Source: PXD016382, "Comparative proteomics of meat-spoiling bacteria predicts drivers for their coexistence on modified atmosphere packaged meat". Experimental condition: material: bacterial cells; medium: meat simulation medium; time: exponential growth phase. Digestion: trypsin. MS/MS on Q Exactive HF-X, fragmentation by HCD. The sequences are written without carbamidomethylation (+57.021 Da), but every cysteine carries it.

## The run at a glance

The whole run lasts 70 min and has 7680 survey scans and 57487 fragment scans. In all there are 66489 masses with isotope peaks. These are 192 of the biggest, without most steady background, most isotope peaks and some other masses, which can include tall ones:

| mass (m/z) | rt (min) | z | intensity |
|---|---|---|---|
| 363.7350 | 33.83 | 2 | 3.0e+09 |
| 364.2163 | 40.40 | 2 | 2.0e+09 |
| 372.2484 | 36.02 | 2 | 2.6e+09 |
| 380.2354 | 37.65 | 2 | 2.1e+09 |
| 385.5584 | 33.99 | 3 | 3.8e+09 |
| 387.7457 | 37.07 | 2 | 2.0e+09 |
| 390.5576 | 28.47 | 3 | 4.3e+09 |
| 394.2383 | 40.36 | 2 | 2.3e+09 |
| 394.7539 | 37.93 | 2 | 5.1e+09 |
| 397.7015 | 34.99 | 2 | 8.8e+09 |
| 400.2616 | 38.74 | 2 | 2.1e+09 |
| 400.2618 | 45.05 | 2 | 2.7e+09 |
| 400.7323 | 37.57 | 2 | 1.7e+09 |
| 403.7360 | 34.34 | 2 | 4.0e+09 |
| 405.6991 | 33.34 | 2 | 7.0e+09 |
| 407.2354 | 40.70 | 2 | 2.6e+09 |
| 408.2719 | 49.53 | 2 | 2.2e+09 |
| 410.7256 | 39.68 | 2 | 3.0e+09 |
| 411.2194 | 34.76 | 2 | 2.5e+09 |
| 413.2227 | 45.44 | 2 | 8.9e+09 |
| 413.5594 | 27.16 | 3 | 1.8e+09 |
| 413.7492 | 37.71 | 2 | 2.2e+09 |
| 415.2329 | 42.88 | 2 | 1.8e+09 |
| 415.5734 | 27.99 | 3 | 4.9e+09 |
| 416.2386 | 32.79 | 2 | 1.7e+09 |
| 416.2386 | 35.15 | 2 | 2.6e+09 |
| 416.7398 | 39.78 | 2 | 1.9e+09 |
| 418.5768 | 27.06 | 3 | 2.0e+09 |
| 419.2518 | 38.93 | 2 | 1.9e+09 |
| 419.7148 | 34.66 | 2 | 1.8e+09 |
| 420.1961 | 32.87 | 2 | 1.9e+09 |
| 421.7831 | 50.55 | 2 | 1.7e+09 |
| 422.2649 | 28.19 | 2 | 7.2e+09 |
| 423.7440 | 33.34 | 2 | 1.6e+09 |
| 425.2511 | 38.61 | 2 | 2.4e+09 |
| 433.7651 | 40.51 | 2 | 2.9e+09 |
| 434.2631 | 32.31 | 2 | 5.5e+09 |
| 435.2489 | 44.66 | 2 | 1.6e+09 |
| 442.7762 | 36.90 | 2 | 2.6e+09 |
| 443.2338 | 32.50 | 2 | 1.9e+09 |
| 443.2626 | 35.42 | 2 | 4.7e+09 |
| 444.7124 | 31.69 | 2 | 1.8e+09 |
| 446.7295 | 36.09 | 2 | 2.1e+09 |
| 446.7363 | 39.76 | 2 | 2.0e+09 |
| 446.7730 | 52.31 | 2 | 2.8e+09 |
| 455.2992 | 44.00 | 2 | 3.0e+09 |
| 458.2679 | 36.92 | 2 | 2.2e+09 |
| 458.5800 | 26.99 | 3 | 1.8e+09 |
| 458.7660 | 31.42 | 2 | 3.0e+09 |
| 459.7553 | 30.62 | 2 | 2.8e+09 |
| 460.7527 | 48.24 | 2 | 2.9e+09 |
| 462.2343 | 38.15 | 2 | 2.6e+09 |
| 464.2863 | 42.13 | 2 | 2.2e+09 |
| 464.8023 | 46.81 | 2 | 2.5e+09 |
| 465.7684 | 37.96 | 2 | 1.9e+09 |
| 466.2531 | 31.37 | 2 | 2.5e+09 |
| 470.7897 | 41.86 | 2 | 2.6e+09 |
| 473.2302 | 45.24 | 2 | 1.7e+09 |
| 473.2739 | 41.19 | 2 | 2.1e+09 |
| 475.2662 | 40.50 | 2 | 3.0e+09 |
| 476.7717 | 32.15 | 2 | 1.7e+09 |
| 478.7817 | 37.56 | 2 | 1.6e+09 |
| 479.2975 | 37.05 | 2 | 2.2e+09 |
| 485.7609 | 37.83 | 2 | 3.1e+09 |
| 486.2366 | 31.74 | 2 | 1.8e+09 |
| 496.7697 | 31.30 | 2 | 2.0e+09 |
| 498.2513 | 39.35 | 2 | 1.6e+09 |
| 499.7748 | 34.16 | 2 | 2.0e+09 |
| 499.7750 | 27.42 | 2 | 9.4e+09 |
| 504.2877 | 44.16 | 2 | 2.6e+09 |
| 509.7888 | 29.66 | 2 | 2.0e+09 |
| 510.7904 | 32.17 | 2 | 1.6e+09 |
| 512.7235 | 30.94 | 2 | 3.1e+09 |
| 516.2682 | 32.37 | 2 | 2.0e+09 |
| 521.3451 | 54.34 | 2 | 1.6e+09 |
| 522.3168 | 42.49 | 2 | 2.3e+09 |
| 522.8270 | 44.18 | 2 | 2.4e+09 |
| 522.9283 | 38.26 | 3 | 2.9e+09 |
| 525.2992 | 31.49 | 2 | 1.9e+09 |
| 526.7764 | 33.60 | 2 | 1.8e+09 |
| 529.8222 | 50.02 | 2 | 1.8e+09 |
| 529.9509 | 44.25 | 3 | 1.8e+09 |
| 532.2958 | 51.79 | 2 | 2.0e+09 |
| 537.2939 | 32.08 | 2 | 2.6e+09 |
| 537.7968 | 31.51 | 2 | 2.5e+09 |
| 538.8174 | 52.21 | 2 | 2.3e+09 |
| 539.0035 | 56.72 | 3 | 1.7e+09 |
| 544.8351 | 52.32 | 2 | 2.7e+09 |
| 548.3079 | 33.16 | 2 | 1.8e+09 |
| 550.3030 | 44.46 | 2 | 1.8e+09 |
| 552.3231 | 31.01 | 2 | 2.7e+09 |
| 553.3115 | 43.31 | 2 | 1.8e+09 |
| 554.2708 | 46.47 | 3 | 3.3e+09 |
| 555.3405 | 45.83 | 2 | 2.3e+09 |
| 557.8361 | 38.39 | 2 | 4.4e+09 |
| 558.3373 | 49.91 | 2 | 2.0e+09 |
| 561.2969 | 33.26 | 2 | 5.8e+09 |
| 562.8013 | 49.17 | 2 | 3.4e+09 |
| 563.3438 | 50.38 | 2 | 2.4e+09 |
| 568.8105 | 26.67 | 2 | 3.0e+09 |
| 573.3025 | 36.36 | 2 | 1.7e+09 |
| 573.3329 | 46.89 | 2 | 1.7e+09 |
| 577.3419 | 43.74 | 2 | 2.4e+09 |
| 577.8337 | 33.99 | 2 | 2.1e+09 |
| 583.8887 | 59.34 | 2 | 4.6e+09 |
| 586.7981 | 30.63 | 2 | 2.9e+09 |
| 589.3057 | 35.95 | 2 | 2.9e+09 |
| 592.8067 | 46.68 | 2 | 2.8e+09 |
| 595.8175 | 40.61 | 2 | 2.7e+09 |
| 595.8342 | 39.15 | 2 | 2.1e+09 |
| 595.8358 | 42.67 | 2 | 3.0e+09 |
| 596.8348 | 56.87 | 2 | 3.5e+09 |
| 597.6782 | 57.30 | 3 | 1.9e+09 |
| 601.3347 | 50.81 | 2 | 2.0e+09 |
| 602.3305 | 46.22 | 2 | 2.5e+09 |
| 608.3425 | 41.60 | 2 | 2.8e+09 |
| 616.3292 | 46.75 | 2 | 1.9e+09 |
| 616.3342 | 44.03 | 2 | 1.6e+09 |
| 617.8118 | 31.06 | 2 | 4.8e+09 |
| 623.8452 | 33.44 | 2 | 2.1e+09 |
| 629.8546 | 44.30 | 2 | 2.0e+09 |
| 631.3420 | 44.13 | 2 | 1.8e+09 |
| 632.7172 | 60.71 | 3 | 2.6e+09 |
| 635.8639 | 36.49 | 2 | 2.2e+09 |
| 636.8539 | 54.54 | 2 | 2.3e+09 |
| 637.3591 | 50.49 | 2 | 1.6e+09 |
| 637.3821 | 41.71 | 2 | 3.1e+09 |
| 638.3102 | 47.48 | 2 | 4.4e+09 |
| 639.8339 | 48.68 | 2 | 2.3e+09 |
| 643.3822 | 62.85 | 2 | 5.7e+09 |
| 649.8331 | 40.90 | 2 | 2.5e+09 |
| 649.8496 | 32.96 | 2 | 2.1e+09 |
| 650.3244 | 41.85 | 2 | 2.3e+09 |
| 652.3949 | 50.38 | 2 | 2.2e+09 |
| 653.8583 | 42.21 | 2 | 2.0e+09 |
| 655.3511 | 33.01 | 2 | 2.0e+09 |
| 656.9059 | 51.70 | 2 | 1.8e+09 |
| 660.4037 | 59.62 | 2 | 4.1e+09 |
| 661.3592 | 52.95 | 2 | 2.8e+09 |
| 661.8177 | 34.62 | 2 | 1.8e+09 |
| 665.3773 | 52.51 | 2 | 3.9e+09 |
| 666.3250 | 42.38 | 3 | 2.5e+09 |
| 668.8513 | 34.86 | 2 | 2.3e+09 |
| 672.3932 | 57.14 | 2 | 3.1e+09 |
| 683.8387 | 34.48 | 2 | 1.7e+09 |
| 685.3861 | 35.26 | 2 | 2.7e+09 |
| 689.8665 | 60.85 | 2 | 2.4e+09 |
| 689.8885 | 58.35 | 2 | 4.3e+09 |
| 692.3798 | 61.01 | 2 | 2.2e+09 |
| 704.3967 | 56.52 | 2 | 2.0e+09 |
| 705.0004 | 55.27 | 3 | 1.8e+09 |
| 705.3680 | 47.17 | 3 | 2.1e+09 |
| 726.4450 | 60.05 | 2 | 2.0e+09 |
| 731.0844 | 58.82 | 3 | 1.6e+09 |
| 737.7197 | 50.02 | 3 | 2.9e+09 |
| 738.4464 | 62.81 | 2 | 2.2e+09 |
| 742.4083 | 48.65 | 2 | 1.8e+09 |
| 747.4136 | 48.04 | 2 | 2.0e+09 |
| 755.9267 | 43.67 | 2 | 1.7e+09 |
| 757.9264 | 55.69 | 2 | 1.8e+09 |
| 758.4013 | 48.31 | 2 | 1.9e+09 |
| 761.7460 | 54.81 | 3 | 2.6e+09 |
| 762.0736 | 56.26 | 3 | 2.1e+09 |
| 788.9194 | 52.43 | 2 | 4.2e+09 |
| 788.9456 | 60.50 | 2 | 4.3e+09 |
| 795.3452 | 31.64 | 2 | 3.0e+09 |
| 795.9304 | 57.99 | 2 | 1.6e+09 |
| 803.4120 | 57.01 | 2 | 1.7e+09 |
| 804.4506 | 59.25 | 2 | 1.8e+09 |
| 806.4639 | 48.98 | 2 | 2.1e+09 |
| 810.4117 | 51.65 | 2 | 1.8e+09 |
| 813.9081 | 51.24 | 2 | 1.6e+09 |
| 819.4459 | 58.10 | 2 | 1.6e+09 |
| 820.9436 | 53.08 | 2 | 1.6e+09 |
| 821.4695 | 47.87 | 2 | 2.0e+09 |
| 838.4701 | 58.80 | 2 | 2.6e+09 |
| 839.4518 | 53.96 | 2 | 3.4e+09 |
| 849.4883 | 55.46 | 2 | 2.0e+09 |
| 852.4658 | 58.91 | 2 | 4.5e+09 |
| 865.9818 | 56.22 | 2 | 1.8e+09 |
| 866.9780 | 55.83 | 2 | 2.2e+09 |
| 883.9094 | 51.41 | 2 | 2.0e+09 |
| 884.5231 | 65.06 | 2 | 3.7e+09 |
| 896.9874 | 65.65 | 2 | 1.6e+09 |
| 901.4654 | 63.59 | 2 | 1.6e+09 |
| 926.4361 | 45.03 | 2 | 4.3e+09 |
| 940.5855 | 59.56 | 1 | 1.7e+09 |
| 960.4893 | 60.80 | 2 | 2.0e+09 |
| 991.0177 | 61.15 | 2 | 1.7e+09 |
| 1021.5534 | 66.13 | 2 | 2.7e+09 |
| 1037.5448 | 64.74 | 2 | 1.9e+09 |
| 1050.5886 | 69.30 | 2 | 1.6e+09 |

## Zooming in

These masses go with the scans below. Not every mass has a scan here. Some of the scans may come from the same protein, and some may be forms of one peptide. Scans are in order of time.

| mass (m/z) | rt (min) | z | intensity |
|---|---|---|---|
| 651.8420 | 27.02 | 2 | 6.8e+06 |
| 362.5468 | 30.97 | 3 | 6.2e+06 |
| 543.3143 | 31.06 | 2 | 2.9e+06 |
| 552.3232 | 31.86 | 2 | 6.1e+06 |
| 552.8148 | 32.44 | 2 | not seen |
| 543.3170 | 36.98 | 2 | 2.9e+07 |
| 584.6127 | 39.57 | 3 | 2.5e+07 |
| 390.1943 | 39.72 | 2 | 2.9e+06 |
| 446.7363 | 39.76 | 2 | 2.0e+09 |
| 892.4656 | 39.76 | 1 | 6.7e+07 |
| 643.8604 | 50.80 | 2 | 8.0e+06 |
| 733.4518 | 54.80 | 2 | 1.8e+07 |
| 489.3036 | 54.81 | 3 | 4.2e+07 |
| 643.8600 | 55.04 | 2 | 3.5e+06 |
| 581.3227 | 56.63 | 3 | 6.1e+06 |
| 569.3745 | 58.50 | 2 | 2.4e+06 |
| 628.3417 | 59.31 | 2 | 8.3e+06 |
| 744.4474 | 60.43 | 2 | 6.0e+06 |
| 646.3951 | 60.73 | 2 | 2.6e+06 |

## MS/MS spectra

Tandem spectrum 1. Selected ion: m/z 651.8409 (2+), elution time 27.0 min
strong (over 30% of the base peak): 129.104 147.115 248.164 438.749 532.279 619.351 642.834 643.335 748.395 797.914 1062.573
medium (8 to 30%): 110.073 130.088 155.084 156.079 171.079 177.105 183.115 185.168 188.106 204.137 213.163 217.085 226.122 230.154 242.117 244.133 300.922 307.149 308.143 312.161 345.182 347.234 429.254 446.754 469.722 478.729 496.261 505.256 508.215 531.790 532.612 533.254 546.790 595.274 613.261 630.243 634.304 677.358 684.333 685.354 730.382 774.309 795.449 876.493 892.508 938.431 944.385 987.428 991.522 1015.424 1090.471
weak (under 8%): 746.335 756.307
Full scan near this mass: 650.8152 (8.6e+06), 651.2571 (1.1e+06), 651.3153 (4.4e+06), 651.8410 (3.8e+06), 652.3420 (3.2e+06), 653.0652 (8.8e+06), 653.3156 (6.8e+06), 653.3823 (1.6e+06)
Leading candidate: (-18.01)-EVTDKEGNTVTK, 75%; alternatively anything else, 25%
From: Large ribosomal subunit protein bL17 (rplQ, A0A1D2LJE7), if the peptide is right
Annotation:
y2	248.164
y1-H2O	129.104
y1	147.115
y7	748.395
y6	619.351
prec-H2O²⁺ iso1	643.335
prec-H2O²⁺	642.834
y8²⁺	438.749
y1-NH3	130.088
y10²⁺	546.790
b6	684.333
y2-H2O	230.154
b9²⁺	478.729
y8	876.493
b9-H2O	938.431
b3	312.161
y3	347.234
a2	183.115
y9²⁺	496.261
y9	991.522
b9-H2O²⁺	469.722
int(TDK)	345.182
y7-H2O	730.382

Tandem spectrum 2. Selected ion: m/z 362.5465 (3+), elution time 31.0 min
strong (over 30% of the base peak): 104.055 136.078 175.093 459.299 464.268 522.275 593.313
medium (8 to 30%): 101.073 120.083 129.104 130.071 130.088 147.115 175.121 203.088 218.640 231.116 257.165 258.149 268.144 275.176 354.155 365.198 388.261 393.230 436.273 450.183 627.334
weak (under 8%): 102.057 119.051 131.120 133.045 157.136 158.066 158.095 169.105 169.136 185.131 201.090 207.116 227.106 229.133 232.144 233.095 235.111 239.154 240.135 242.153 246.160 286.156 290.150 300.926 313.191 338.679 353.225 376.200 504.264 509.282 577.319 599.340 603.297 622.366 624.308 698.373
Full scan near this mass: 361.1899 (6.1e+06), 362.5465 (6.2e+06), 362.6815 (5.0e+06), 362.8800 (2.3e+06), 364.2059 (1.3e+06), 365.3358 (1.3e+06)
Leading candidate: unassigned

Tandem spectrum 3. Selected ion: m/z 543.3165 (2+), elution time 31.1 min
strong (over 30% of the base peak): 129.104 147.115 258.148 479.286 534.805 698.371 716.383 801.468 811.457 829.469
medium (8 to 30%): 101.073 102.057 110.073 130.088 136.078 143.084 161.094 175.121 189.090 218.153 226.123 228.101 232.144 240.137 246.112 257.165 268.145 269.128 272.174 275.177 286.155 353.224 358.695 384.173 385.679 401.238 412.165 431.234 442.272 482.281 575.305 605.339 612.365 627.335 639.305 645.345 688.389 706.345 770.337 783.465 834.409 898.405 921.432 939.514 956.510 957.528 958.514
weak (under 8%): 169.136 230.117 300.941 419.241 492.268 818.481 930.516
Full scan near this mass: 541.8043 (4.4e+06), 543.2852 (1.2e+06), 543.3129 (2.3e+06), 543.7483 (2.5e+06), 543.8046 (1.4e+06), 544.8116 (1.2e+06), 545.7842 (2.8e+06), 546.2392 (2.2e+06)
Leading candidate: unknown

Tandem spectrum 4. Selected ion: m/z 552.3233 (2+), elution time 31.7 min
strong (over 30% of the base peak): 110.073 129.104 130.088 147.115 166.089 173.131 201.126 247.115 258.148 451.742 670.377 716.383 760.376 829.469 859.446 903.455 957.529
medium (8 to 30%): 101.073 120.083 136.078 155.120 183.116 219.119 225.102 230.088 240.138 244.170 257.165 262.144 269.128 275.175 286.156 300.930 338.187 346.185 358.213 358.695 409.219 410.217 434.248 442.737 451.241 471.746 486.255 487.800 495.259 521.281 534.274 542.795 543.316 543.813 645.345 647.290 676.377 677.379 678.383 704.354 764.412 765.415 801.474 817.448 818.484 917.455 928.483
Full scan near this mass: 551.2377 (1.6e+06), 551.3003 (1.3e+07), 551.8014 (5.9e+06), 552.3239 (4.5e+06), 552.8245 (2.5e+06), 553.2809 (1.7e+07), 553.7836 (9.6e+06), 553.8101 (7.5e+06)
Leading candidate: ERPVYALQK, 99%
From: Large ribosomal subunit protein bL17 (rplQ, A0A1D2LJE7)
Annotation:
y1-H2O	129.104
y1	147.115
b7	829.469
b6	716.383
y1-NH3	130.088
y2-NH3	258.148
b8	957.529
prec-NH3²⁺	543.813
a7	801.474
imm. Q	101.073
imm. Y	136.078
y2-H2O	257.165
prec-H2O²⁺	543.316
b2-NH3	269.128
y8²⁺	487.800
y2	275.175
b2	286.156
y7	818.484
b5	645.345
b6²⁺	358.695

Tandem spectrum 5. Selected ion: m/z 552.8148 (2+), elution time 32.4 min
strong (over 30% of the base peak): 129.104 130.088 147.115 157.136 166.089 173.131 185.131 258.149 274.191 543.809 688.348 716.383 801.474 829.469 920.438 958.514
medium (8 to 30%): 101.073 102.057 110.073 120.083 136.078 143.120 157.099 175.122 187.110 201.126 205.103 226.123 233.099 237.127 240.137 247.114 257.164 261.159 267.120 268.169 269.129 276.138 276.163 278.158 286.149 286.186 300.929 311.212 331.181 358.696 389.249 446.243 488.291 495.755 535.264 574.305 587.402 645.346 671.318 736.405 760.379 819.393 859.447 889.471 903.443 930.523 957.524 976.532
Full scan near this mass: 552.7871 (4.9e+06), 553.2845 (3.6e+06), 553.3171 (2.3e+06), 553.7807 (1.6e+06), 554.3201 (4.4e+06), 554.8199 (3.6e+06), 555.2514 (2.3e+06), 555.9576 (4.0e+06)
Compared with scan 4, the neutral mass is about 0.98 Da heavier. The peaks in common include that scan's b5, b6, b6²⁺, b7 and y1. Shifted by that mass, divided by the ion's charge: scan 4's b8 to 958.514, y2 to 276.163, y8²⁺ to 488.291.
Leading candidate: ERPVYALQ(+0.98)K, 99%
From: Large ribosomal subunit protein bL17 (rplQ, A0A1D2LJE7)
Annotation:
y1	147.115
y1-H2O	129.104
b6	716.383
b7	829.469
y2-H2O	258.149
y1-NH3	130.088
b8	958.514
a7	801.474
prec-H2O²⁺	543.809
b2-NH3	269.129
imm. Y	136.078
y8²⁺	488.291
a1	102.057
b5	645.346
a8	930.523
y2	276.163
b6²⁺	358.696
y3	389.249

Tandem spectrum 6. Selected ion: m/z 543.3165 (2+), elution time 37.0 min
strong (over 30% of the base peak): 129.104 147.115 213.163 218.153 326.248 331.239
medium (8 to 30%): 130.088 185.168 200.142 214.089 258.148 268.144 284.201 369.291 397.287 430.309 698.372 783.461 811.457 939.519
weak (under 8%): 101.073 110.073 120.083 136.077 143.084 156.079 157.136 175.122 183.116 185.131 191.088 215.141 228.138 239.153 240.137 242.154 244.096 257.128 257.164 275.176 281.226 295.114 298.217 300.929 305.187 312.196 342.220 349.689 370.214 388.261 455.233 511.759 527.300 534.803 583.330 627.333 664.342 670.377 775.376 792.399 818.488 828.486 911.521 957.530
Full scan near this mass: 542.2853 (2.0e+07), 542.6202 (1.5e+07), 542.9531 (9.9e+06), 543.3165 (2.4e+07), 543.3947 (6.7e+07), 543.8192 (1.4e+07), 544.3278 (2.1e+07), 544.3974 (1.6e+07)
Leading candidate: unknown

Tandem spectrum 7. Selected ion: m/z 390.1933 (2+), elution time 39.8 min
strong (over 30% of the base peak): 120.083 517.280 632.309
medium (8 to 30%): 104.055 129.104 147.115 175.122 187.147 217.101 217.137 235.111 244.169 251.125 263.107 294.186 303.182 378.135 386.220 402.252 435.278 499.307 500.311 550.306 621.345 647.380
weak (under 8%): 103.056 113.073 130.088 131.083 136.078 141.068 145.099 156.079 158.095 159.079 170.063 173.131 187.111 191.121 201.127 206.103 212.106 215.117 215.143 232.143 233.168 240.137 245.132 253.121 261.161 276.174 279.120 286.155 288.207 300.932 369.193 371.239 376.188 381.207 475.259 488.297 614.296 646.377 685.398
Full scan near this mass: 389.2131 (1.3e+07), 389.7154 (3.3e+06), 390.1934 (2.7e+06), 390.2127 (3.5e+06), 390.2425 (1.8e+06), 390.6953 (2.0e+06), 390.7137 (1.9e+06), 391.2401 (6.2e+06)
Leading candidate: FDDVAGR, 99%
From: Large ribosomal subunit protein bL17 (rplQ, A0A1D2LJE7)
Annotation:
imm. F	120.083
y5	517.280
y6	632.309
y3	303.182
y4	402.252
y1	175.122
a2	235.111
b2	263.107
b3	378.135
y3-NH3	286.155
y1-NH3	158.095
y2	232.143
y2-NH3	215.117
y6-H2O	614.296

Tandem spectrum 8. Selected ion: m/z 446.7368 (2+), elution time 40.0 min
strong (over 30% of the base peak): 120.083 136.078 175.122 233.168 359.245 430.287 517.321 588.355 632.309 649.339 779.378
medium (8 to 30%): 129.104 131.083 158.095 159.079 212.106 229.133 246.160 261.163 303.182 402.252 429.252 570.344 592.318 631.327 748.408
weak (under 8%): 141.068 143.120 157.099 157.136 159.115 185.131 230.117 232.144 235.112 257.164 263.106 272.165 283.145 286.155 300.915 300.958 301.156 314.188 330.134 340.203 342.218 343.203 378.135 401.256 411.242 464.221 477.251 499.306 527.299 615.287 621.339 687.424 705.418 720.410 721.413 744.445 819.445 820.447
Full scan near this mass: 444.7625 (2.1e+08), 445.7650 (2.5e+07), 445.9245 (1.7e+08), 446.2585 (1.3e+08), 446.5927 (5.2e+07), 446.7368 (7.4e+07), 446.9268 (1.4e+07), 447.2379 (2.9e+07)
Against scan 7, this peptide measures about 113.09 Da heavier. The peaks in common include that scan's y1, y2, y3, y4 and y6.
Leading candidate: LFDDVAGR, 99%
From: Large ribosomal subunit protein bL17 (rplQ, A0A1D2LJE7)
Annotation:
y6	632.309
a2	233.168
imm. F	120.083
y7	779.378
y1	175.122
y4	402.252
y3	303.182
b2	261.163
y1-NH3	158.095
int(DDV)	330.134
int(FDD)	378.135
y3-NH3	286.155
y2	232.144
y6-NH3	615.287
Looks chimeric with: KGATAYGVASALAR, 3+, precursor 445.92. Ions: y2 246.160, b3 257.164, y3 359.245, b5 429.252, y4 430.287, y6 588.355, b6 592.318, b7 649.339, y7 687.424, y8 744.445, b8 748.408, b9 819.445

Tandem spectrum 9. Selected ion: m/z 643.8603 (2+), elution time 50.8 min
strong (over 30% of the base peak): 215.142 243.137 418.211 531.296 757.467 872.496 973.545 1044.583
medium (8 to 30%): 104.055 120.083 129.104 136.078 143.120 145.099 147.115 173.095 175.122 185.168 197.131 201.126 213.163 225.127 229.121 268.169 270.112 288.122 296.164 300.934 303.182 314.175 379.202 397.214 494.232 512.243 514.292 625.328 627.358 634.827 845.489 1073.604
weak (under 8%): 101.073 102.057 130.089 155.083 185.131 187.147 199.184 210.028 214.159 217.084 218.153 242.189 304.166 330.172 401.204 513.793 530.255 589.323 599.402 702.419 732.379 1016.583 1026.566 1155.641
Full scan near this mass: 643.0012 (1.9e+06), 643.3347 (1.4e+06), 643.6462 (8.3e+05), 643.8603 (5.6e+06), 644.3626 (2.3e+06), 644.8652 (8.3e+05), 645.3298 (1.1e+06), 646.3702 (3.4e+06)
Leading candidate: unidentified

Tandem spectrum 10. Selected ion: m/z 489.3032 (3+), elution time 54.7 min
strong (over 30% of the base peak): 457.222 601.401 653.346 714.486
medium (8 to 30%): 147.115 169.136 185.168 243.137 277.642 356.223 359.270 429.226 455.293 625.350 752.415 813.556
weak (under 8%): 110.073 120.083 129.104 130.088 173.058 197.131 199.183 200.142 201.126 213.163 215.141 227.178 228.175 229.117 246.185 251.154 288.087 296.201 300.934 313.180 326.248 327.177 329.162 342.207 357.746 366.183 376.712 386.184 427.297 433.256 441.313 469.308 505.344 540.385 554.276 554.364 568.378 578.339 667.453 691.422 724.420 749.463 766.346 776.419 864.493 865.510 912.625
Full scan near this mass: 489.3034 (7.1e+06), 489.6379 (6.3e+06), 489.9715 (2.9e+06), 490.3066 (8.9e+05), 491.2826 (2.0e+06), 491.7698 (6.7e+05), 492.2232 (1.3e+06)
Leading candidate: RGDGAPVVIIELVK, 99%
From: Large ribosomal subunit protein bL17 (rplQ, A0A1D2LJE7)
Annotation:
b5	457.222
b7	653.346
y6	714.486
y5	601.401
y7	813.556
b8	752.415
b6²⁺	277.642
a7	625.350
int(IIE)	356.223
int(VI-CO)	185.168
a5	429.226
int(VIIE)	455.293
int(IE)	243.137
y3	359.270
int(PV-CO)	169.136
y1	147.115
y2	246.185
b4	386.184
int(VI)	213.163
a8	724.420
int(IIEL)	469.308
int(II-CO)	199.183
int(PV)	197.131
int(II)	227.178
y8	912.625
b9	865.510
y1-H2O	129.104
y1-NH3	130.088
y9²⁺	505.344
int(ELV)	342.207
b5²⁺	229.117
b8²⁺	376.712
b3	329.162
b7²⁺	327.177
b6	554.276
int(IE-CO)	215.141
int(PVV)	296.201
y6²⁺	357.746
b9²⁺	433.256
int(VII)	326.248
y2-H2O	228.175
int(GD)	173.058

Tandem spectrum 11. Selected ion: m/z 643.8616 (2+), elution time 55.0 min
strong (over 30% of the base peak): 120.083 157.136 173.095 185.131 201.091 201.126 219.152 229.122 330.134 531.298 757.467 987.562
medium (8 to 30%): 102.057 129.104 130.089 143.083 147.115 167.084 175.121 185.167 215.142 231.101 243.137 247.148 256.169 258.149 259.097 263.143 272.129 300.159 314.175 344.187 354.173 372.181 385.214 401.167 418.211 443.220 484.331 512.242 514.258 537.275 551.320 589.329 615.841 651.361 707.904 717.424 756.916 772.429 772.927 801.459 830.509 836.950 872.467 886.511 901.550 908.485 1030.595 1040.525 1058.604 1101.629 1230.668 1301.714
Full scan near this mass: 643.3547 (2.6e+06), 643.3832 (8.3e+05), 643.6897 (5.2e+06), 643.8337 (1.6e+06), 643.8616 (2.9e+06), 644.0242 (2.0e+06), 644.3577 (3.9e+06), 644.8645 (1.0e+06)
Leading candidate: not identified

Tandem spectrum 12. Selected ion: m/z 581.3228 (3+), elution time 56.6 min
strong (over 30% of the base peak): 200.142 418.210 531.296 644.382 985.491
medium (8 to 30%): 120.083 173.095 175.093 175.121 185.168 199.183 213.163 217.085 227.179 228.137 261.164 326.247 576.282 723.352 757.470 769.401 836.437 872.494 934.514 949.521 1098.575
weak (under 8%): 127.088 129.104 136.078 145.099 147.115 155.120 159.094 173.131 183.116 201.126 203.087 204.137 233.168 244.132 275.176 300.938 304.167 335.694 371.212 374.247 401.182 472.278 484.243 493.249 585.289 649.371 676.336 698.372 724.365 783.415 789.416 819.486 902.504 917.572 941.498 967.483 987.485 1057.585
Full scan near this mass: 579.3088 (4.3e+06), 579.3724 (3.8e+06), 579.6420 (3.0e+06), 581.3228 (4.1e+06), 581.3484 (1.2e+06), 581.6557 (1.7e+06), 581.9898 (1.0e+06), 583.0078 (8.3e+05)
Leading candidate: AM(+15.99)LRD(-18.01)LATDLIINER, 85%; alternatively anything else, 15%
From: Large ribosomal subunit protein bL17 (rplQ, A0A1D2LJE7)
Annotation:
y4	531.296
y5	644.382
b9	985.491
int(IN-CO)	200.142
y3	418.210
b10	1098.575
y1	175.121
int(LI-CO)	199.183
y6	757.470
int(AT)	173.095
y7	872.494
int(IN)	228.137
int(LI)	227.179
int(TD)	217.085
b9²⁺	493.249
int(AT-CO)	145.099
b6	698.372
b5	585.289
y2	304.167
b9-H2O	967.483
b9-H2O²⁺	484.243
y3-NH3	401.182

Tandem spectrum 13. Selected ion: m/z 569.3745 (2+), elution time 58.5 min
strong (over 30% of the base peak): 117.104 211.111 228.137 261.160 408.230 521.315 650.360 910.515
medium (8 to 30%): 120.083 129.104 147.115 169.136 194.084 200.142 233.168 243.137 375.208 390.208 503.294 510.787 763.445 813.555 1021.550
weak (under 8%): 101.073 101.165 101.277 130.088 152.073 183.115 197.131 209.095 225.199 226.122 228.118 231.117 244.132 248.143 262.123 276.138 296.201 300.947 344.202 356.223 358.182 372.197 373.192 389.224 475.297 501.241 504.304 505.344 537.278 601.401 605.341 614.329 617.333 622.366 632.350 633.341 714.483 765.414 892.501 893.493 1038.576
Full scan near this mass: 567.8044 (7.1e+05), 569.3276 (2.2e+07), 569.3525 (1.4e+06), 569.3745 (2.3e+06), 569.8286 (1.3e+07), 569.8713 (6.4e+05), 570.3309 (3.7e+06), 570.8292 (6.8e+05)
Against scan 10, the neutral mass is about 328.15 Da lighter. Recurring here: that scan's y1, y5, y6, y7 and y9²⁺. Shifted by that mass: that scan's b6 to 226.122 (b3 here).
Leading candidate: GAPVVIIELVK, 85%; alternatively anything else, 15%
From: Large ribosomal subunit protein bL17 (rplQ, A0A1D2LJE7)
Annotation:
y1-H2O	129.104
y1	147.115
y7	813.555
b3	226.122
y9²⁺	505.344
y6	714.483
y1-NH3	130.088
a2	101.073
y5	601.401

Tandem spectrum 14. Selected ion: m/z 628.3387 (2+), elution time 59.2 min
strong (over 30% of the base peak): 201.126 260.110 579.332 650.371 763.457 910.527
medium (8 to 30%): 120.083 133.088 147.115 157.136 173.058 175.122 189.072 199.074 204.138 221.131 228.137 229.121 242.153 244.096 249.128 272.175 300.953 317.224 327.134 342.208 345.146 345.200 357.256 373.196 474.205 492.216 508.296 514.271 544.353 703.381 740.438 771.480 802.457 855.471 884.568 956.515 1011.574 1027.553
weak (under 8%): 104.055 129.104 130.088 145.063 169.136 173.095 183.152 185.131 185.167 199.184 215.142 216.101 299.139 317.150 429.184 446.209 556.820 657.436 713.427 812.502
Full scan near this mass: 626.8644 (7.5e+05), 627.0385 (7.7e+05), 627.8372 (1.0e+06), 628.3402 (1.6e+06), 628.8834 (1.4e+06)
Leading candidate: DLATDLIIN(-17.03)ER, 40%; alternatively anything else, 60%
From: Large ribosomal subunit protein bL17 (rplQ, A0A1D2LJE7), if the peptide is right
Annotation:
a2	201.126
b2	229.121
y1	175.122
y8	956.515
y4	514.271
y7	855.471
y6	740.438
y9	1027.553

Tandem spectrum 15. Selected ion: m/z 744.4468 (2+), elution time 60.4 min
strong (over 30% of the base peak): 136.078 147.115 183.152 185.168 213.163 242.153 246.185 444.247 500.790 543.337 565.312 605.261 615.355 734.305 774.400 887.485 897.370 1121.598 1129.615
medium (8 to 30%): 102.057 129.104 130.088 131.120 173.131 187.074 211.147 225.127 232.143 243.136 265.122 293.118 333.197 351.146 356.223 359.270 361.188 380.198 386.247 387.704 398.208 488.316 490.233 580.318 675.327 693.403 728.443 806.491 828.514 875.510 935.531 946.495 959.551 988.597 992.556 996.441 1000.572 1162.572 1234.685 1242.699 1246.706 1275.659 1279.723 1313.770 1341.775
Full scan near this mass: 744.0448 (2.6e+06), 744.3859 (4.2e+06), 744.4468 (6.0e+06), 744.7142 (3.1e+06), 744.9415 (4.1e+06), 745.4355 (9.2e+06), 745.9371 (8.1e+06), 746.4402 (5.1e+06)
Compared with scan 10, the neutral mass is about 21.99 Da heavier. Shared peaks include that scan's y1, y2 and y3. Moved by the same mass, divided by the ion's charge: that scan's b3 to 351.146, b7 to 675.327, b8 to 774.400, b8²⁺ to 387.704, b9 to 887.485.
Leading candidate: RGDGAPVVIIELVK with a sodium ion in place of a proton (+21.982 Da) (unlocalised), 90%
From: Large ribosomal subunit protein bL17 (rplQ, A0A1D2LJE7)
Annotation:
b10²⁺	500.790
b9²⁺	444.247
b11	1129.615
b9	887.485
y1	147.115
b8	774.400
y2	246.185
b11²⁺	565.312
y1-H2O	129.104
b12	1242.699
b3	351.146
y3	359.270
b13	1341.775
b8²⁺	387.704
int(IIE)	356.223
y1-NH3	130.088
b10	1000.572
imm. E	102.057
y4	488.316
y13-H2O	1313.770
b7	675.327

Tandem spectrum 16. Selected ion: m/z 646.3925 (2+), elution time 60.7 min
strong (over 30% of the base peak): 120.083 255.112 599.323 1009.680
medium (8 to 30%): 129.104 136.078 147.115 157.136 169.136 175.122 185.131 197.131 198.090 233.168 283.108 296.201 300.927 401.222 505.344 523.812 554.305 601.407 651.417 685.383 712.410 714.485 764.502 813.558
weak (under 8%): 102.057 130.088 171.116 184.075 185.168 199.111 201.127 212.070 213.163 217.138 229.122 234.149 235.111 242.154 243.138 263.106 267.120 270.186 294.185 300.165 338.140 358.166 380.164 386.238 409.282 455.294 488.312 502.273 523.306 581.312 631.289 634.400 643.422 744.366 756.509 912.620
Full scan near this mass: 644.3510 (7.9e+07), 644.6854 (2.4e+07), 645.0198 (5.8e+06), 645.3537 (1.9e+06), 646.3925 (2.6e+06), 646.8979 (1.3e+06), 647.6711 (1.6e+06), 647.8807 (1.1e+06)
Against scan 13, this peptide measures about 154.04 Da heavier. Shared peaks include scan 13's y1, y6, y7 and y9²⁺. Shifted by that mass: scan 13's b3 to 380.164 (b5 here).
Leading candidate: GD(-18.01)GAPVVIIELVK, 85%; alternatively anything else, 15%
From: Large ribosomal subunit protein bL17 (rplQ, A0A1D2LJE7)
Annotation:
a4	255.112
y9	1009.680
y7	813.558
b4	283.108
y9²⁺	505.344
y6	714.485
y1-H2O	129.104
int(PVVIIE)	651.417
y1	147.115
int(PVV)	296.201
b3	212.070
a3	184.075
y8	912.620
b5	380.164
int(VIIE)	455.294
y4	488.312
imm. E	102.057
y1-NH3	130.088

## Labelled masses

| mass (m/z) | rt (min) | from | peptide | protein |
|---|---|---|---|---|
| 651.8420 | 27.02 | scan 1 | (-18.01)-EVTDKEGNTVTK (uncertain) | rplQ, if the peptide is right |
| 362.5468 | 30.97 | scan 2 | unknown | - |
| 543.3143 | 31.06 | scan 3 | unknown | - |
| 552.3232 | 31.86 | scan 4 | ERPVYALQK | rplQ |
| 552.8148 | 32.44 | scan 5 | ERPVYALQ(+0.98)K | rplQ |
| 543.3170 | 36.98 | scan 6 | unknown | - |
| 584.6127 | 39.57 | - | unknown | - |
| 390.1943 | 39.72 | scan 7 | FDDVAGR | rplQ |
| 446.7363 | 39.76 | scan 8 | LFDDVAGR | rplQ |
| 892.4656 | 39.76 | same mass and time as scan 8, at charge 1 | LFDDVAGR | rplQ |
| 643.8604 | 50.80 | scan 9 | unknown | - |
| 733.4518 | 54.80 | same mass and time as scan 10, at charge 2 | RGDGAPVVIIELVK | rplQ |
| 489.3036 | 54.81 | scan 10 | RGDGAPVVIIELVK | rplQ |
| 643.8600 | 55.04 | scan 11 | unknown | - |
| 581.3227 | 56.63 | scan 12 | AM(+15.99)LRD(-18.01)LATDLIINER | rplQ |
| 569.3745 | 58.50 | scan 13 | GAPVVIIELVK | rplQ |
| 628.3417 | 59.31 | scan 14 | DLATDLIIN(-17.03)ER (only a guess) | rplQ, if the peptide is right |
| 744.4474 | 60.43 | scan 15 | RGDGAPVVIIELVK and a sodium ion in place of a proton (+21.982 Da), position not fixed by the fragments | rplQ |
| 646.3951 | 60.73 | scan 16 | GD(-18.01)GAPVVIIELVK | rplQ |

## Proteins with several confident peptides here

- Scans 4, 5, 7, 8, 10, 12, 13, 15 and 16: 7 peptides of Large ribosomal subunit protein bL17 (rplQ, A0A1D2LJE7). These scans cover residues 15-29, 89-105 and 123-136 of its 136 residues. Scans 1 and 14 may belong here too.